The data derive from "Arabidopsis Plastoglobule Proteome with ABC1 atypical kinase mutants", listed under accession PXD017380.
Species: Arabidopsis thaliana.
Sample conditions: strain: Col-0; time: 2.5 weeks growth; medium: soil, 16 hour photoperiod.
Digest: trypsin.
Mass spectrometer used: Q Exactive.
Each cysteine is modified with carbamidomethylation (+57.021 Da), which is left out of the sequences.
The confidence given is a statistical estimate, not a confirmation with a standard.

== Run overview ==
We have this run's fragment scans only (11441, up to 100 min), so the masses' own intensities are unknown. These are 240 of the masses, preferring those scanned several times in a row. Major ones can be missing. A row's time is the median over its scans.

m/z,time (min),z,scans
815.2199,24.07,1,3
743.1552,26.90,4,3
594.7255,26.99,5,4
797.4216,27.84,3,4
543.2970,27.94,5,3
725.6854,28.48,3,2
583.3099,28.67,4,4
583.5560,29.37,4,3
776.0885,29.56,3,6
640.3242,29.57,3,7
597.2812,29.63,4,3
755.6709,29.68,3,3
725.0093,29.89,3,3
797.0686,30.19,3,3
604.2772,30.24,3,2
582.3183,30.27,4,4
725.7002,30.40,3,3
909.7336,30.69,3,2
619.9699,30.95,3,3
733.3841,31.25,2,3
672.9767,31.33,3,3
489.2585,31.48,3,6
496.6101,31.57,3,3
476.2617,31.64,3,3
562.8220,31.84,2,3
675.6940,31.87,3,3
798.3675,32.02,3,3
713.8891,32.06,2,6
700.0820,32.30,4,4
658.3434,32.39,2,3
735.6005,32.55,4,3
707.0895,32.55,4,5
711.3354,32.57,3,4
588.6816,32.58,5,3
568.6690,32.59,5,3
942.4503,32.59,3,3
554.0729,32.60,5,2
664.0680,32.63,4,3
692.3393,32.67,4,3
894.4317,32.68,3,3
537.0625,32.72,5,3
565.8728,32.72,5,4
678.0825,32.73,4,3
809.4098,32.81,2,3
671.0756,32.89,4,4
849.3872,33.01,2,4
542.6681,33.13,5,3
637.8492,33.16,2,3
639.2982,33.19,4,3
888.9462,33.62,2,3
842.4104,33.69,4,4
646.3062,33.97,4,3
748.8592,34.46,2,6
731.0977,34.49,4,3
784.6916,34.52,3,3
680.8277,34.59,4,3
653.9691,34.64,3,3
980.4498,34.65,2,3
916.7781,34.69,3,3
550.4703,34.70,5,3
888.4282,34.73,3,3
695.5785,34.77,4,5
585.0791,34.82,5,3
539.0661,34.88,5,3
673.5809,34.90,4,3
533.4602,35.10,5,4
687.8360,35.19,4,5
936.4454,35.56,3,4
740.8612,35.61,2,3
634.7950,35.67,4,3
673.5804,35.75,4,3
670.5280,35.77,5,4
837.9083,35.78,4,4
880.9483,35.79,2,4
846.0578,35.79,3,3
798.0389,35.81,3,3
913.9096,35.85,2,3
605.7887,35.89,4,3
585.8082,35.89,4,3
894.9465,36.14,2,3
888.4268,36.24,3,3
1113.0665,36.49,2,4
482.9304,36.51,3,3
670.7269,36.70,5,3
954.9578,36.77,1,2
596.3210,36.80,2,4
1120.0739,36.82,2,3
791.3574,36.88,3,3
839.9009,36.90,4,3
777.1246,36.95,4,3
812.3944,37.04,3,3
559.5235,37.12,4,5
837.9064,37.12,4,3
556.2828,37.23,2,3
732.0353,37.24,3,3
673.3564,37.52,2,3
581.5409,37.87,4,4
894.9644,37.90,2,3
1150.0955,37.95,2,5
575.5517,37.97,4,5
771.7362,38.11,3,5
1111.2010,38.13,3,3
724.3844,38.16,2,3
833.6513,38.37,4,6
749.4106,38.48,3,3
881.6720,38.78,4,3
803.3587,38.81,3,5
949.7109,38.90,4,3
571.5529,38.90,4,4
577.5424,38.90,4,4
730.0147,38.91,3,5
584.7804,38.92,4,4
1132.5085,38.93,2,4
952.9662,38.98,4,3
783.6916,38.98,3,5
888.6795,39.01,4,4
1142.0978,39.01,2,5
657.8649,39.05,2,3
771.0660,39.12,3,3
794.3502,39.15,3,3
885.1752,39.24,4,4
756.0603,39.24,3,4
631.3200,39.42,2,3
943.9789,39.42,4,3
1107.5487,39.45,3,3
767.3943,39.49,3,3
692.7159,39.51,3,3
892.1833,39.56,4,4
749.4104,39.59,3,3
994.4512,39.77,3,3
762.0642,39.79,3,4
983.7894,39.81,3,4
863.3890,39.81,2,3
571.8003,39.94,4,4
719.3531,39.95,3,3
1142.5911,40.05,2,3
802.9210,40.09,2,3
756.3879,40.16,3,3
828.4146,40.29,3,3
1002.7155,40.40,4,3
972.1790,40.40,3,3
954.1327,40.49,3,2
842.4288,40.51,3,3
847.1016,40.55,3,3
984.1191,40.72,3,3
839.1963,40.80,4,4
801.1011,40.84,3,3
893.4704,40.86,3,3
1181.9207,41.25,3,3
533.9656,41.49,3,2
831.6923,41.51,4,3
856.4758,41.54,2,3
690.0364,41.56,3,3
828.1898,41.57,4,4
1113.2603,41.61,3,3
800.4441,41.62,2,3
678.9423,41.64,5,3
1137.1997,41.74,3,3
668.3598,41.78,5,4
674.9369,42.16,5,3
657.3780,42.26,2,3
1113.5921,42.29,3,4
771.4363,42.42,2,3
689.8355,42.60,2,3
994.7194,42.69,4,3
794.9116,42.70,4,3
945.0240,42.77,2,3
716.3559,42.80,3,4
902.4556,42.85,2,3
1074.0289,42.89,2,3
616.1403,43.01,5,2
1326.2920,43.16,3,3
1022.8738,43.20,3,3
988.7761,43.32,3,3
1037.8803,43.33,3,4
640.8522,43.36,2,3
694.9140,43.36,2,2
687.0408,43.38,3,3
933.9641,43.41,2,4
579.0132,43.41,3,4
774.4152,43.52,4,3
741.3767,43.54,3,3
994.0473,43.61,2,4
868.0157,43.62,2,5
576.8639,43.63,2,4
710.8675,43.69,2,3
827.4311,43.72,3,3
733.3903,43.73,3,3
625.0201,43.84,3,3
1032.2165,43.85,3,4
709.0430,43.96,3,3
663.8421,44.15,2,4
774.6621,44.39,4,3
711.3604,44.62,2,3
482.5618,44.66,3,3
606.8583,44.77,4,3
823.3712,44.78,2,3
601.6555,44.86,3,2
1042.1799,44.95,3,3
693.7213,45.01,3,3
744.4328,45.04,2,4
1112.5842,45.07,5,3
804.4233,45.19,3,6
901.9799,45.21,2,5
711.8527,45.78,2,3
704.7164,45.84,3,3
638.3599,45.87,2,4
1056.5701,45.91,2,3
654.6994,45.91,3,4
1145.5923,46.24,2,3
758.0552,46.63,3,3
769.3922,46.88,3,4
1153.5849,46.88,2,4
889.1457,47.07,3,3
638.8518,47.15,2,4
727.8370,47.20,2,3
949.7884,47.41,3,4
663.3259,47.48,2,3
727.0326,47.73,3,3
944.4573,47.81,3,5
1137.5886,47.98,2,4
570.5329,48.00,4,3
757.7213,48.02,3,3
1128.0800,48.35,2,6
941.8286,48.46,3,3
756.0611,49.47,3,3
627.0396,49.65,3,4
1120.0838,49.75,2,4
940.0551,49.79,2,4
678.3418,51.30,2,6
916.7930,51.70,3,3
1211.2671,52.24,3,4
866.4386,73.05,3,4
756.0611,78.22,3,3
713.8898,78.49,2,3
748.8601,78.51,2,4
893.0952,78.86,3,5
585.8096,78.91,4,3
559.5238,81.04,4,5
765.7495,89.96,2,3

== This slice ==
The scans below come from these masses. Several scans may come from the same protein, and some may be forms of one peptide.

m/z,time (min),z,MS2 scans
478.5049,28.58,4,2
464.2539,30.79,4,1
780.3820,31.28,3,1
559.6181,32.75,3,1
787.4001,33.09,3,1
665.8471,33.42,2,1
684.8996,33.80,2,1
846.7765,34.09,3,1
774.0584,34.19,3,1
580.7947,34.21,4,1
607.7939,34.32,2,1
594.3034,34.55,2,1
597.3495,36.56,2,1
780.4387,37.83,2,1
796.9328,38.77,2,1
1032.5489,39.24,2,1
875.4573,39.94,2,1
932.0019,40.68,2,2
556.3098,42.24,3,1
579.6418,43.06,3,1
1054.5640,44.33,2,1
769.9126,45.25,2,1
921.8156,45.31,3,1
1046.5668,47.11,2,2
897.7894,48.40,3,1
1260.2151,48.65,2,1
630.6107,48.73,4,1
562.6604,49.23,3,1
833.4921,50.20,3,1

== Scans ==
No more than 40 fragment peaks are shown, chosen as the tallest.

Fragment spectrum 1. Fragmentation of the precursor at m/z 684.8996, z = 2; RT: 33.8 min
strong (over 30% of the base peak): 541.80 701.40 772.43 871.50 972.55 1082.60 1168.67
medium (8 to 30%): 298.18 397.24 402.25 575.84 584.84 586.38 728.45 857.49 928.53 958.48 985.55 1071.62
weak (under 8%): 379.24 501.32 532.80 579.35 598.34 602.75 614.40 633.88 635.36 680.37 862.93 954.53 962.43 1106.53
Matched peaks: 586.38 y5, 701.40 y6, 772.43 y7, 871.50 y8, 972.55 y9, 1071.62 y10, 1168.67 y11, 584.84 y11²⁺, 635.36 y12²⁺, 298.18 b3, 397.24 b4, 954.53 y9-H2O, 575.84 y11-H2O²⁺, 379.24 b4-H2O, 579.35 b6-H2O
Rank 1: VTPVTVAN(deam)GQIIR, probability 0.99
Protein: Nuclear pore complex protein GP210 (GB210, F4KHD8)

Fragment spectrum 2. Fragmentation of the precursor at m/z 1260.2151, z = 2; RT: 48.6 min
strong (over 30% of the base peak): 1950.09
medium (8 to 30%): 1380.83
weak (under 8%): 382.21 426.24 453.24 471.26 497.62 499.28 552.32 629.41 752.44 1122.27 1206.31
Matched peaks: 1380.83 y14, 1950.09 y19, 471.26 b6, 453.24 b6-H2O, 552.32 b7-H2O
Rank 1: AGATAVVPETLEPSLQLAAAVLAQAK, probability 0.60; else another sequence or form, probability 0.40
Protein: K(+) efflux antiporter 1, chloroplastic (KEA1, Q9ZTZ7) (or a close relative), if the peptide is right

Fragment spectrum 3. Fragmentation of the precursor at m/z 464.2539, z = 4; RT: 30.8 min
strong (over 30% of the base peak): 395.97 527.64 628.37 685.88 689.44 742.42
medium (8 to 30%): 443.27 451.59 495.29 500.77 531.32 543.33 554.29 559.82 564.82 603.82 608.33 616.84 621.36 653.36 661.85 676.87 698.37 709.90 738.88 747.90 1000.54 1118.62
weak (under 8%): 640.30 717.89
Matched peaks: 531.32 y5, 628.37 y6, 1000.54 y9, 500.77 y9²⁺, 564.82 y10²⁺, 621.36 y11²⁺, 685.88 y12²⁺, 742.42 y13²⁺, 495.29 y13³⁺, 527.64 y14³⁺, 676.87 y12-H2O²⁺
Rank 1: EGSPLEIKDEKPSPSLK, probability 0.99
Protein: Protein IQ-DOMAIN 28 (IQD28, Q8GZ87)

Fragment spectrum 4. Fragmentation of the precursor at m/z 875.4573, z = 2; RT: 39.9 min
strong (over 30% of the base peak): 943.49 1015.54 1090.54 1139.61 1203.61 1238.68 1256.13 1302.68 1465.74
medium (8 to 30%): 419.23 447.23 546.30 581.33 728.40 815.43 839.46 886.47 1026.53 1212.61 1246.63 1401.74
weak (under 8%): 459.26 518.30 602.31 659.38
Matched peaks: 581.33 y5, 728.40 y6, 815.43 y7, 886.47 y8, 943.49 y9, 1090.54 y10, 1203.61 y11, 602.31 y11²⁺, 1302.68 y12, 1465.74 y13, 447.23 b4, 546.30 b5, 659.38 b6, 1026.53 y10-CH4SO, 1139.61 y11-CH4SO, 1238.68 y12-CH4SO, 1401.74 y13-CH4SO, 419.23 a4
Rank 1: SPVYVLM(ox)GASFGYTLK selected as M+1, probability 0.99
Protein: Nuclear pore complex protein GP210 (GB210, F4KHD8)

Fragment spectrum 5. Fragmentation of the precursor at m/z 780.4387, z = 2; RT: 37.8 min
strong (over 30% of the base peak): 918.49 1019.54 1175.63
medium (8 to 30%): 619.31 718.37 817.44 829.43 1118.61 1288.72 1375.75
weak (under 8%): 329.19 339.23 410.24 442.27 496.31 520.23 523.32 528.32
Matched peaks: 520.23 y4, 619.31 y5, 718.37 y6, 817.44 y7, 918.49 y8, 1019.54 y9, 1118.61 y10, 1175.63 y11, 1288.72 y12, 1375.75 y13, 442.27 b5, 523.32 b6-H2O
Rank 1: ALSLGVTTVVVEDTR, probability 0.99
Protein: Nuclear pore complex protein GP210 (GB210, F4KHD8)

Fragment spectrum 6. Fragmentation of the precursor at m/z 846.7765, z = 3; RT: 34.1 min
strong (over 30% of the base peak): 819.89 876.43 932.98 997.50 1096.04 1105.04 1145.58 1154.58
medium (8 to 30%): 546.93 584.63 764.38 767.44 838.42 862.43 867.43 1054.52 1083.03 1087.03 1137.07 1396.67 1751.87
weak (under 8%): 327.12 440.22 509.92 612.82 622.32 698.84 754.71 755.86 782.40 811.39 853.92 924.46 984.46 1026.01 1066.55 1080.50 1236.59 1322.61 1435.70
Matched peaks: 767.44 b7, 1066.55 b10, 612.82 b12²⁺, 1396.67 b14, 698.84 b14²⁺, 755.86 b15²⁺, 819.89 b16²⁺, 1751.87 b17, 876.43 b17²⁺, 932.98 b18²⁺, 997.50 b19²⁺, 1026.01 b20²⁺, 1054.52 b21²⁺, 1105.04 b22²⁺, 1154.58 b23²⁺, 867.43 b17-H2O²⁺, 924.46 b18-NH3²⁺, 1096.04 b22-H2O²⁺, 1145.58 b23-H2O²⁺
Rank 1: TSKPKPQPSDASGDNQIIEGGTVVI, probability 0.99
Protein: K(+) efflux antiporter 1, chloroplastic (KEA1, Q9ZTZ7)

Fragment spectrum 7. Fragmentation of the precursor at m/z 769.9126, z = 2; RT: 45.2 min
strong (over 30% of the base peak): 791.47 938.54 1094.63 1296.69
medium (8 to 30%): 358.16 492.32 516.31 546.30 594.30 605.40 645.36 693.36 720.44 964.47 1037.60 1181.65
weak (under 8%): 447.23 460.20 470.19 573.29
Matched peaks: 492.32 y4, 605.40 y5, 791.47 y7, 938.54 y8, 1037.60 y9, 1094.63 y10, 1181.65 y11, 1296.69 y12, 358.16 b3, 447.23 int FADL
Rank 1: LEDSGVFADLFVVK, probability 0.99
Protein: Nuclear pore complex protein GP210 (GB210, F4KHD8)

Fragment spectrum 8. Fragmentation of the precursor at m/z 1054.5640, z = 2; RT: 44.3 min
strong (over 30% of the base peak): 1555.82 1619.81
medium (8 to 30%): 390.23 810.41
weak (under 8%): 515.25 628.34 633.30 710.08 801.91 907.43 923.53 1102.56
Matched peaks: 515.25 y5, 628.34 y6, 1102.56 y10, 1619.81 y15, 810.41 y15²⁺, 390.23 b3, 923.53 y9-CH4SO, 1555.82 y15-CH4SO, 801.91 y15-NH3²⁺
Rank 1: LYLVPGTYVDVM(ox)LLGGPER, probability 0.90
Protein: Nuclear pore complex protein GP210 (GB210, F4KHD8)

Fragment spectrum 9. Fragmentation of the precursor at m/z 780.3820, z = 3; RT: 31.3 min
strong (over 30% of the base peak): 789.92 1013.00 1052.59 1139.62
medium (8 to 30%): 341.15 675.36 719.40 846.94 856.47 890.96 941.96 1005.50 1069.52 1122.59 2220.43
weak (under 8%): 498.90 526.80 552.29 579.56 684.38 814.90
Matched peaks: 719.40 y7, 856.47 y8, 1052.59 y10, 526.80 y10²⁺, 1139.62 y11, 789.92 y15²⁺, 846.94 y16²⁺, 1013.00 y20²⁺, 1122.59 y11-NH3, 675.36 y13-NH3²⁺, 341.15 int PDQ
Rank 1: ANEGSTSNPDQVSPVHSATTALR, probability 0.90
Protein: Chromatin structure-remodeling complex protein SYD (SYD, F4IHS2)

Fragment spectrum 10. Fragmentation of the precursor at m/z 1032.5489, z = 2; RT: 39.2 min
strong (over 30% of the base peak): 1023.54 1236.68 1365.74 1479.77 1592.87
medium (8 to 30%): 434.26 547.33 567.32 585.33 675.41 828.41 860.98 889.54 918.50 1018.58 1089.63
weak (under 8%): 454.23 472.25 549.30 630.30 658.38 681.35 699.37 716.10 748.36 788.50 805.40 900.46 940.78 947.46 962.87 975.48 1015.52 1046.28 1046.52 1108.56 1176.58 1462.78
Matched peaks: 434.26 y4, 675.41 y6, 788.50 y7, 889.54 y8, 1018.58 y9, 1089.63 y10, 1236.68 y11, 1365.74 y12, 1479.77 y13, 1592.87 y14, 860.98 y15²⁺, 918.50 y16²⁺, 472.25 b4, 585.33 b5, 699.37 b6, 828.41 b7, 975.48 b8, 1046.52 b9, 658.38 y6-NH3, 1462.78 y13-NH3, 454.23 b4-H2O, 567.32 b5-H2O, 681.35 b6-H2O, 630.30 b11-NH3²⁺, 1023.54 prec-H2O²⁺
Rank 1: EVDKLNEFAETIQISSLK, probability 0.99
Protein: K(+) efflux antiporter 1, chloroplastic (KEA1, Q9ZTZ7)

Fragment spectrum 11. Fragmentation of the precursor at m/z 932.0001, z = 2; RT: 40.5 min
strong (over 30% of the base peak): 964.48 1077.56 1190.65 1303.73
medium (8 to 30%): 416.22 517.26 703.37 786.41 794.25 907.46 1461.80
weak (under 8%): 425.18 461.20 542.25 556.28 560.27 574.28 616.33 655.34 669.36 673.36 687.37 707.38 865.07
Matched peaks: 416.22 y4, 517.26 y5, 616.33 y6, 703.37 y7, 907.46 y9, 964.48 y10, 1077.56 y11, 1190.65 y12, 1303.73 y13, 1461.80 y15, 560.27 b7, 673.36 b8, 542.25 b7-H2O, 655.34 b8-H2O
Rank 1: VSGSASALLIGGFSVTGPDK, probability 0.90
Protein: Nuclear pore complex protein GP210 (GB210, F4KHD8)

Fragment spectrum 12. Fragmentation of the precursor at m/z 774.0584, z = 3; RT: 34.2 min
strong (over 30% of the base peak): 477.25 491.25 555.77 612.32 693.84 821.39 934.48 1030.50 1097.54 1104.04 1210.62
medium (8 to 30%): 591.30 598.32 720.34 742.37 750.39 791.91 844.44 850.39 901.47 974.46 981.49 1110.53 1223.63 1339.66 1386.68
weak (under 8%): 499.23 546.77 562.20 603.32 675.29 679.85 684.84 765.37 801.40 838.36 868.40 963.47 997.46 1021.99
Matched peaks: 591.30 y5, 720.34 y6, 821.39 y7, 934.48 y8, 1097.54 y9, 1210.62 y10, 1339.66 y11, 1030.50 y18²⁺, 1104.04 y19²⁺, 844.44 b8, 981.49 b9, 491.25 b9²⁺, 1110.53 b10, 555.77 b10²⁺, 1223.63 b11, 612.32 b11²⁺, 1386.68 b12, 693.84 b12²⁺, 750.39 b13²⁺, 765.37 y13-H2O²⁺, 963.47 b9-H2O, 546.77 b10-H2O²⁺, 603.32 b11-H2O²⁺, 684.84 b12-H2O²⁺, 791.91 b14-H2O²⁺, 1021.99 b18-H2O²⁺
Rank 1: IFSGRPDAHEIYITETDDIK, probability 0.99
Protein: Nuclear pore complex protein GP210 (GB210, F4KHD8)

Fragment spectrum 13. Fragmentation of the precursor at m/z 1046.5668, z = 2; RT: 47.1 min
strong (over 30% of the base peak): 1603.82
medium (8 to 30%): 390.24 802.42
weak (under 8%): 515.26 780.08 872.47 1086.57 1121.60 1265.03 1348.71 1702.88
Relative to scan 8, the neutral mass is about 15.99 Da lighter. The peaks in common include that scan's b3 and y5. Shifted by that mass, divided by the ion's charge: scan 8's y10 to 1086.57, y15 to 1603.82, y15²⁺ to 802.42.
Matched peaks: 515.26 y5, 872.47 y8, 1086.57 y10, 1348.71 y12, 1603.82 y15, 802.42 y15²⁺, 1702.88 y16, 390.24 b3, 1121.60 b10
Rank 1: LYLVPGTYVDVMLLGGPER, probability 0.90
Protein: Nuclear pore complex protein GP210 (GB210, F4KHD8)

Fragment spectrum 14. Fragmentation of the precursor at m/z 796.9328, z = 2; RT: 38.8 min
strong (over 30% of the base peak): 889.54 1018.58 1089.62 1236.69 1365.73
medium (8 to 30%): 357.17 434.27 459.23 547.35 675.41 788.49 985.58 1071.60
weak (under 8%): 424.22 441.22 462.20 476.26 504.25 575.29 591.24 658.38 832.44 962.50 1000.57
Relative to scan 10, the neutral mass is about 471.23 Da lighter. The peaks in common include that scan's y4, y6, y7, y8, y9, y10, y11 and y12. Moved by the same mass: that scan's b8 to 504.25 (b4 here), b9 to 575.29 (b5 here).
Matched peaks: 434.27 y4, 547.35 y5, 675.41 y6, 788.49 y7, 889.54 y8, 1018.58 y9, 1089.62 y10, 1236.69 y11, 1365.73 y12, 504.25 b4, 575.29 b5, 658.38 y6-NH3, 1000.57 y9-H2O, 1071.60 y10-H2O, 476.26 a4, 462.20 int NEFA
Rank 1: LNEFAETIQISSLK, probability 0.99
Protein: K(+) efflux antiporter 1, chloroplastic (KEA1, Q9ZTZ7)

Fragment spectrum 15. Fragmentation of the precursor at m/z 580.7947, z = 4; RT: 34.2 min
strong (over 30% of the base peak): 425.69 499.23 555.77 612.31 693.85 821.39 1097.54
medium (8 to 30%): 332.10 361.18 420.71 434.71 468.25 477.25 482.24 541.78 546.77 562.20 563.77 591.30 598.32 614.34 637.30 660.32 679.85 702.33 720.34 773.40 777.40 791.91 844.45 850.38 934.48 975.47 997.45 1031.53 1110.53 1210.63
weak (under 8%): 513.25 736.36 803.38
The same neutral mass as scan 12, at another charge and at about the same time. Recurring here: scan 12's b11²⁺, b12²⁺, y5, y6, y7, y8, y9 and y10.
Matched peaks: 591.30 y5, 720.34 y6, 821.39 y7, 934.48 y8, 1097.54 y9, 1210.63 y10, 736.36 y19³⁺, 773.40 b7, 844.45 b8, 1110.53 b10, 555.77 b10²⁺, 612.31 b11²⁺, 693.85 b12²⁺, 702.33 y6-H2O, 803.38 y7-H2O, 546.77 b10-H2O²⁺, 791.91 b14-H2O²⁺
Rank 1: IFSGRPDAHEIYITETDDIK, probability 0.90
Protein: Nuclear pore complex protein GP210 (GB210, F4KHD8)

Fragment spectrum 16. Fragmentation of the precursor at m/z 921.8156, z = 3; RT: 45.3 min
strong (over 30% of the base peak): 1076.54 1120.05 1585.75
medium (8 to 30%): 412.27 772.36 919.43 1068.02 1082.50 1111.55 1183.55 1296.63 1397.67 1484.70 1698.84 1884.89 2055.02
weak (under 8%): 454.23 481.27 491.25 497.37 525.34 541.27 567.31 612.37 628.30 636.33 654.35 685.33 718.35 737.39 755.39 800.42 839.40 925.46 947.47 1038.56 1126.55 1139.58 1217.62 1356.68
Matched peaks: 491.25 y4, 628.30 y5, 685.33 y6, 772.36 y7, 919.43 y8, 1082.50 y9, 1183.55 y10, 1296.63 y11, 1397.67 y12, 1484.70 y13, 1585.75 y14, 1698.84 y15, 1884.89 y17, 2055.02 y19, 1076.54 y20²⁺, 1120.05 y21²⁺, 525.34 b5, 612.37 b6, 1068.02 y20-NH3²⁺, 1111.55 y21-NH3²⁺, 454.23 int PGLGE, 567.31 int PGLGEL
Rank 1: ILNAISPGLGELTSTLTYFSGHQESK, probability 0.99
Protein: Nuclear pore complex protein GP210 (GB210, F4KHD8)

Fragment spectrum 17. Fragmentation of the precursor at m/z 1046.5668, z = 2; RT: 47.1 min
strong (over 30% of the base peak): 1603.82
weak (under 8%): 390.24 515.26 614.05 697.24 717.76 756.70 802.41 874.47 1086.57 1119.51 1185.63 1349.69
The same precursor as scan 13 and at about the same time. Recurring here: that scan's b3, y5, y10, y15 and y15²⁺.
Matched peaks: 515.26 y5, 1086.57 y10, 1185.63 y11, 1603.82 y15, 802.41 y15²⁺, 390.24 b3
Rank 1: LYLVPGTYVDVMLLGGPER, probability 0.90
Protein: Nuclear pore complex protein GP210 (GB210, F4KHD8)

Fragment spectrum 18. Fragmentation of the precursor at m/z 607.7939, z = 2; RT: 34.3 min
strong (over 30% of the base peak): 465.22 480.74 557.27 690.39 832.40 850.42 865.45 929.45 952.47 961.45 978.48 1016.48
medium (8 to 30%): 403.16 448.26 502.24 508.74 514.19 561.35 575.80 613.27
Matched peaks: 832.40 y6, 929.45 y7, 465.22 y7²⁺, 1016.48 y8, 508.74 y8²⁺, 557.27 y9²⁺, 865.45 y7-CH4SO
Rank 1: TPSPFM(ox)EYVK, probability 0.90
Protein: Nuclear pore complex protein GP210 (GB210, F4KHD8)

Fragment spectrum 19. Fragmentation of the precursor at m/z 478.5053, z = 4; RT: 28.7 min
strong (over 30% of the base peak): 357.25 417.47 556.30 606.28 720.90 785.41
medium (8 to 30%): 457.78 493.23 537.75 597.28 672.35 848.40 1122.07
Matched peaks: 357.25 y3, 457.78 y8²⁺, 720.90 y14²⁺, 785.41 y15²⁺, 556.30 y16³⁺, 417.47 y16⁴⁺, 597.28 b6-H2O
Rank 1: LMPESGGSTHHLAHVPLK, probability 0.90
Protein: Nuclear pore complex protein GP210 (GB210, F4KHD8)

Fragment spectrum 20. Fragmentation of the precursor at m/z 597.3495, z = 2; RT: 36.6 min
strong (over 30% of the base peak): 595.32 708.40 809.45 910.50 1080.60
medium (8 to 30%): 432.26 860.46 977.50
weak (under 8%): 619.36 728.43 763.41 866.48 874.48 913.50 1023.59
Matched peaks: 432.26 y4, 595.32 y5, 708.40 y6, 809.45 y7, 910.50 y8, 1023.59 y9, 1080.60 y10
Rank 1: LGITTLYVSAR, probability 0.99
Protein: Nuclear pore complex protein GP210 (GB210, F4KHD8)

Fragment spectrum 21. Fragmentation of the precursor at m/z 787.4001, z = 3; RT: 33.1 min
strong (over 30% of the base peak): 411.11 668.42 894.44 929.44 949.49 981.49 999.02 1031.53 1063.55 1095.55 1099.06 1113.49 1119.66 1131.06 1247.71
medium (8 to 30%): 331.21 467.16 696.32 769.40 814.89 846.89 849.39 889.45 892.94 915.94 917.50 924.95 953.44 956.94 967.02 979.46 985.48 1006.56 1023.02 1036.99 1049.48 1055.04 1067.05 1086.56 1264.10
Matched peaks: 953.44 y8, 1113.49 y9, 846.89 y15²⁺, 924.95 y16²⁺, 981.49 y17²⁺, 1095.55 y19²⁺, 1131.06 y20²⁺, 668.42 b6, 1006.56 b10, 1119.66 b11, 1247.71 b12, 849.39 y7-NH3, 889.45 y8-CH4SO, 1049.48 y9-CH4SO, 814.89 y15-CH4SO²⁺, 915.94 y16-H2O²⁺, 949.49 y17-CH4SO²⁺, 1063.55 y19-CH4SO²⁺, 1099.06 y20-CH4SO²⁺
Rank 1: VAEVIRPPSGLQCSQM(ox)M(ox)LSPK, probability 0.90
Protein: Nuclear pore complex protein GP210 (GB210, F4KHD8)

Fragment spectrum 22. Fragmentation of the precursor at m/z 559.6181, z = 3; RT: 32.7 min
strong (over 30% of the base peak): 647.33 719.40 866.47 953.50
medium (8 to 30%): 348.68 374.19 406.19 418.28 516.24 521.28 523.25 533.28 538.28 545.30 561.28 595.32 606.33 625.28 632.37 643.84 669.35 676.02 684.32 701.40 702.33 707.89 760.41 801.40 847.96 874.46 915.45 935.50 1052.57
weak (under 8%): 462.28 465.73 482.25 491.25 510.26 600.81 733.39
Matched peaks: 632.37 y6, 719.40 y7, 866.47 y8, 953.50 y9, 1052.57 y10, 595.32 y11²⁺, 643.84 y12²⁺, 707.89 y13²⁺, 521.28 y14³⁺, 625.28 b5, 406.19 b7²⁺, 523.25 b9²⁺, 561.28 b5-CH4SO, 538.28 prec-CH4SO³⁺, 462.28 int KPHV
Rank 1: DM(ox)KPHVSFSVDASLK, probability 0.99
Protein: Nuclear pore complex protein GP210 (GB210, F4KHD8)

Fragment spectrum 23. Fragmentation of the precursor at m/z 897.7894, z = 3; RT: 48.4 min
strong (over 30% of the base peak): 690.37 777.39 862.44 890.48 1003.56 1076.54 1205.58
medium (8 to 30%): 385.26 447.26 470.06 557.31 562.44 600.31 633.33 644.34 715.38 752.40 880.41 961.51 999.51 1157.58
Matched peaks: 385.26 y3, 557.31 y5, 644.34 y6, 715.38 y7, 862.44 y8, 961.51 y9, 1076.54 y10, 1205.58 y11, 600.31 b6, 999.51 b10, 752.40 b8-H2O
Rank 1: TLQDAAGLTQLSSTVEDVFASGDLPR, probability 0.90
Protein: Conserved oligomeric Golgi complex subunit 7 (COG7, Q9FGN0)

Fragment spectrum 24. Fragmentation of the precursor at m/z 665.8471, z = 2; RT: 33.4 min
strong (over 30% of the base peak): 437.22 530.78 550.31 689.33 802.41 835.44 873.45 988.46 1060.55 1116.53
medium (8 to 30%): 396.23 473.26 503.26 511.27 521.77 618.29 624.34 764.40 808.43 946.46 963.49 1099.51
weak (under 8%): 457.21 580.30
Matched peaks: 437.22 y4, 550.31 y5, 764.40 y7, 835.44 y8, 963.49 y9, 1060.55 y10, 530.78 y10²⁺, 580.30 y11²⁺, 946.46 y9-NH3, 521.77 y10-H2O²⁺, 396.23 int VPQA, 624.34 int PQAVDL
Rank 1: GNVPQAVDLPSPH, probability 0.99
Protein: Nuclear pore complex protein GP210 (GB210, F4KHD8)

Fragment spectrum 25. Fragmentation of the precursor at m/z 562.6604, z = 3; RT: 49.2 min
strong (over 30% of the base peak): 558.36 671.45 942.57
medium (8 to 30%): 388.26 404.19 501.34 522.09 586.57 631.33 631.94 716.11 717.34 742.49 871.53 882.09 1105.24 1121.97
Matched peaks: 388.26 y4, 501.34 y5, 558.36 y6, 671.45 y7, 742.49 y8, 871.53 y9, 942.57 y10, 631.33 b7
Rank 1: GGIGFQAIAEALGLAAVK, probability 0.90
Protein: K(+) efflux antiporter 1, chloroplastic (KEA1, Q9ZTZ7)

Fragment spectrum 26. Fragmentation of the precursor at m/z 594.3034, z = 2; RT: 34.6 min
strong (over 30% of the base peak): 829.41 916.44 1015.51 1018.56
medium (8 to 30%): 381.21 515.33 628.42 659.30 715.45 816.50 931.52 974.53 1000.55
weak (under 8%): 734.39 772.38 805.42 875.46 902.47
Matched peaks: 381.21 y3, 659.30 y5, 772.38 y6, 829.41 y7, 916.44 y8, 1015.51 y9
Rank 1: ATVSGIDYSFK, probability 0.99
Protein: Nuclear pore complex protein GP210 (GB210, F4KHD8)
Another precursor seems to contribute: GISDTSIQLVR/2 at m/z 594.84, with 515.33 y4, 628.42 y5, 715.45 y6, 816.50 y7, 931.52 y8, 1018.56 y9

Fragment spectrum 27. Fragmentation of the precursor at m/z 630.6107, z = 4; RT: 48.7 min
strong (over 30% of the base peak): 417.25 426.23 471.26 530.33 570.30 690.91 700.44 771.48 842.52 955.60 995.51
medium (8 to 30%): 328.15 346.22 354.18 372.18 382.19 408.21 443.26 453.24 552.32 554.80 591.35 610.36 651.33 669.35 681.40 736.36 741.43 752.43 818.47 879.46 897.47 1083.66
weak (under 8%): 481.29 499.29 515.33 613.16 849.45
Matched peaks: 417.25 y4, 530.33 y5, 700.44 y7, 771.48 y8, 842.52 y9, 955.60 y10, 1083.66 y11, 690.91 y14²⁺, 372.18 b5, 471.26 b6, 897.47 b10, 354.18 b5-H2O, 453.24 b6-H2O, 552.32 b7-H2O, 879.46 b10-H2O, 443.26 a6, 328.15 int PET, 610.36 int PSLQLA
Rank 1: AGATAVVPETLEPSLQLAAAVLAQAK, probability 0.90
Protein: K(+) efflux antiporter 1, chloroplastic (KEA1, Q9ZTZ7) (or a close relative)

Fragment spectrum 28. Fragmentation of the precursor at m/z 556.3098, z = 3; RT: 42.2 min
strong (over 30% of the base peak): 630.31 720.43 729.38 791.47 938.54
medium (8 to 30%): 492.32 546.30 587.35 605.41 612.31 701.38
Against scan 7, the neutral mass is about 128.10 Da heavier. The peaks in common include that scan's y4, y5, y7 and y8.
Matched peaks: 492.32 y4, 605.41 y5, 720.43 y6, 791.47 y7, 938.54 y8, 630.31 b6, 729.38 b7, 701.38 a7
Rank 1: KLEDSGVFADLFVVK, probability 0.90
Protein: Nuclear pore complex protein GP210 (GB210, F4KHD8)

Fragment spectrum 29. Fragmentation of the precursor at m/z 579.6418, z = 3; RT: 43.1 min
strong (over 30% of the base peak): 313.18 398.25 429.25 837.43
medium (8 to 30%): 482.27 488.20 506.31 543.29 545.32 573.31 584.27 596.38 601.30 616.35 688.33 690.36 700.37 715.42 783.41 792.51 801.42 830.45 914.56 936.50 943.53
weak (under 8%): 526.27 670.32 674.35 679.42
Matched peaks: 429.25 y4, 543.29 y5, 690.36 y6, 837.43 y7, 936.50 y8, 688.33 b6, 801.42 b7, 670.32 b6-H2O, 783.41 b7-H2O, 601.30 int PEFNL, 700.37 int PEFNLV
Rank 1: VTPEFNLVFFNPNAK, probability 0.90
Protein: Nuclear pore complex protein GP210 (GB210, F4KHD8)
Another precursor seems to contribute: IAQIIGPVLDVAFPPGK/3 at m/z 579.01, with 596.38 b6, 616.35 y6, 715.42 y7, 792.51 b8, 830.45 y8, 943.53 y9

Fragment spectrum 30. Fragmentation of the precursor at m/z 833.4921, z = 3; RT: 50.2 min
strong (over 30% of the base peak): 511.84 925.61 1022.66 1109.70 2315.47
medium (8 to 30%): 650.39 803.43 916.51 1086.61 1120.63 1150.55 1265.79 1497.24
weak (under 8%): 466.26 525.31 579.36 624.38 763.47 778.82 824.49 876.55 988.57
Matched peaks: 925.61 y9, 1022.66 y10, 511.84 y10²⁺, 1109.70 y11, 1265.79 y13, 525.31 b6-H2O, 624.38 b7-H2O, 824.49 b9-H2O, 579.36 int PPLSAL
Rank 1: GLGTTIVTVYDIGVSPPLSALALIK, probability 0.60; else another sequence or form, probability 0.40
Protein: Nuclear pore complex protein GP210 (GB210, F4KHD8), if the peptide is right

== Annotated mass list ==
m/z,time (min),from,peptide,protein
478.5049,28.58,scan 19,LMPESGGSTHHLAHVPLK,GB210
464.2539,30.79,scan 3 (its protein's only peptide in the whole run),EGSPLEIKDEKPSPSLK,IQD28 (rests on one peptide)
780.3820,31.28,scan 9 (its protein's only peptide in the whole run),ANEGSTSNPDQVSPVHSATTALR,SYD (rests on one peptide)
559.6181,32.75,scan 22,DM(ox)KPHVSFSVDASLK,GB210
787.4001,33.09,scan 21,VAEVIRPPSGLQCSQM(ox)M(ox)LSPK,GB210
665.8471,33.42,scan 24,GNVPQAVDLPSPH,GB210
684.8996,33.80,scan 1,VTPVTVAN(deam)GQIIR,GB210
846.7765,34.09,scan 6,TSKPKPQPSDASGDNQIIEGGTVVI,KEA1
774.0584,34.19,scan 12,IFSGRPDAHEIYITETDDIK,GB210
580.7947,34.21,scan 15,IFSGRPDAHEIYITETDDIK,GB210
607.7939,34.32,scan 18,TPSPFM(ox)EYVK,GB210
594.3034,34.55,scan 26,ATVSGIDYSFK,GB210
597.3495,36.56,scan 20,LGITTLYVSAR,GB210
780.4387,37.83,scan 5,ALSLGVTTVVVEDTR,GB210
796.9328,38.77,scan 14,LNEFAETIQISSLK,KEA1
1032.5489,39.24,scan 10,EVDKLNEFAETIQISSLK,KEA1
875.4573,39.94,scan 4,SPVYVLM(ox)GASFGYTLK selected as M+1,GB210
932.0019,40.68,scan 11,VSGSASALLIGGFSVTGPDK,GB210
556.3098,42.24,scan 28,KLEDSGVFADLFVVK,GB210
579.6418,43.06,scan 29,VTPEFNLVFFNPNAK,GB210
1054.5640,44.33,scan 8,LYLVPGTYVDVM(ox)LLGGPER,GB210
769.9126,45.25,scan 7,LEDSGVFADLFVVK,GB210
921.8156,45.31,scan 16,ILNAISPGLGELTSTLTYFSGHQESK,GB210
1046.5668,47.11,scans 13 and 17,LYLVPGTYVDVMLLGGPER,GB210
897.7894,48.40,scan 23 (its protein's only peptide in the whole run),TLQDAAGLTQLSSTVEDVFASGDLPR,COG7 (rests on one peptide)
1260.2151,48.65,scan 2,AGATAVVPETLEPSLQLAAAVLAQAK (uncertain),"KEA1 (or a close relative), if the peptide is right"
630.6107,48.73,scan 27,AGATAVVPETLEPSLQLAAAVLAQAK,KEA1 (or a close relative)
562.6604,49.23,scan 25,GGIGFQAIAEALGLAAVK,KEA1
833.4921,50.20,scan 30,GLGTTIVTVYDIGVSPPLSALALIK (uncertain),"GB210, if the peptide is right"

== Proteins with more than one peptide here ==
- Scans 1, 4, 5, 7, 8, 11, 12, 13, 15, 16, 17, 18, 19, 20, 21, 22, 24, 26, 28 and 29: 17 peptides of Nuclear pore complex protein GP210 (GB210, F4KHD8). These scans cover residues 162-179, 198-212, 251-266, 270-282, 304-318, 376-395, 424-449, 707-725, 836-848, 912-922, 951-965, 986-1006, 1115-1125, 1697-1711, 1716-1735 and 1891-1900 of its 1923 residues. Scan 30 may belong here too.
- Scans 6, 10, 14, 25 and 27: 5 peptides of K(+) efflux antiporter 1, chloroplastic (KEA1, Q9ZTZ7). These scans cover residues 294-311, 761-778, 1105-1130 and 1169-1193 of its 1193 residues. 1 of the peptides could also come from a close relative. Scan 2 may belong here too.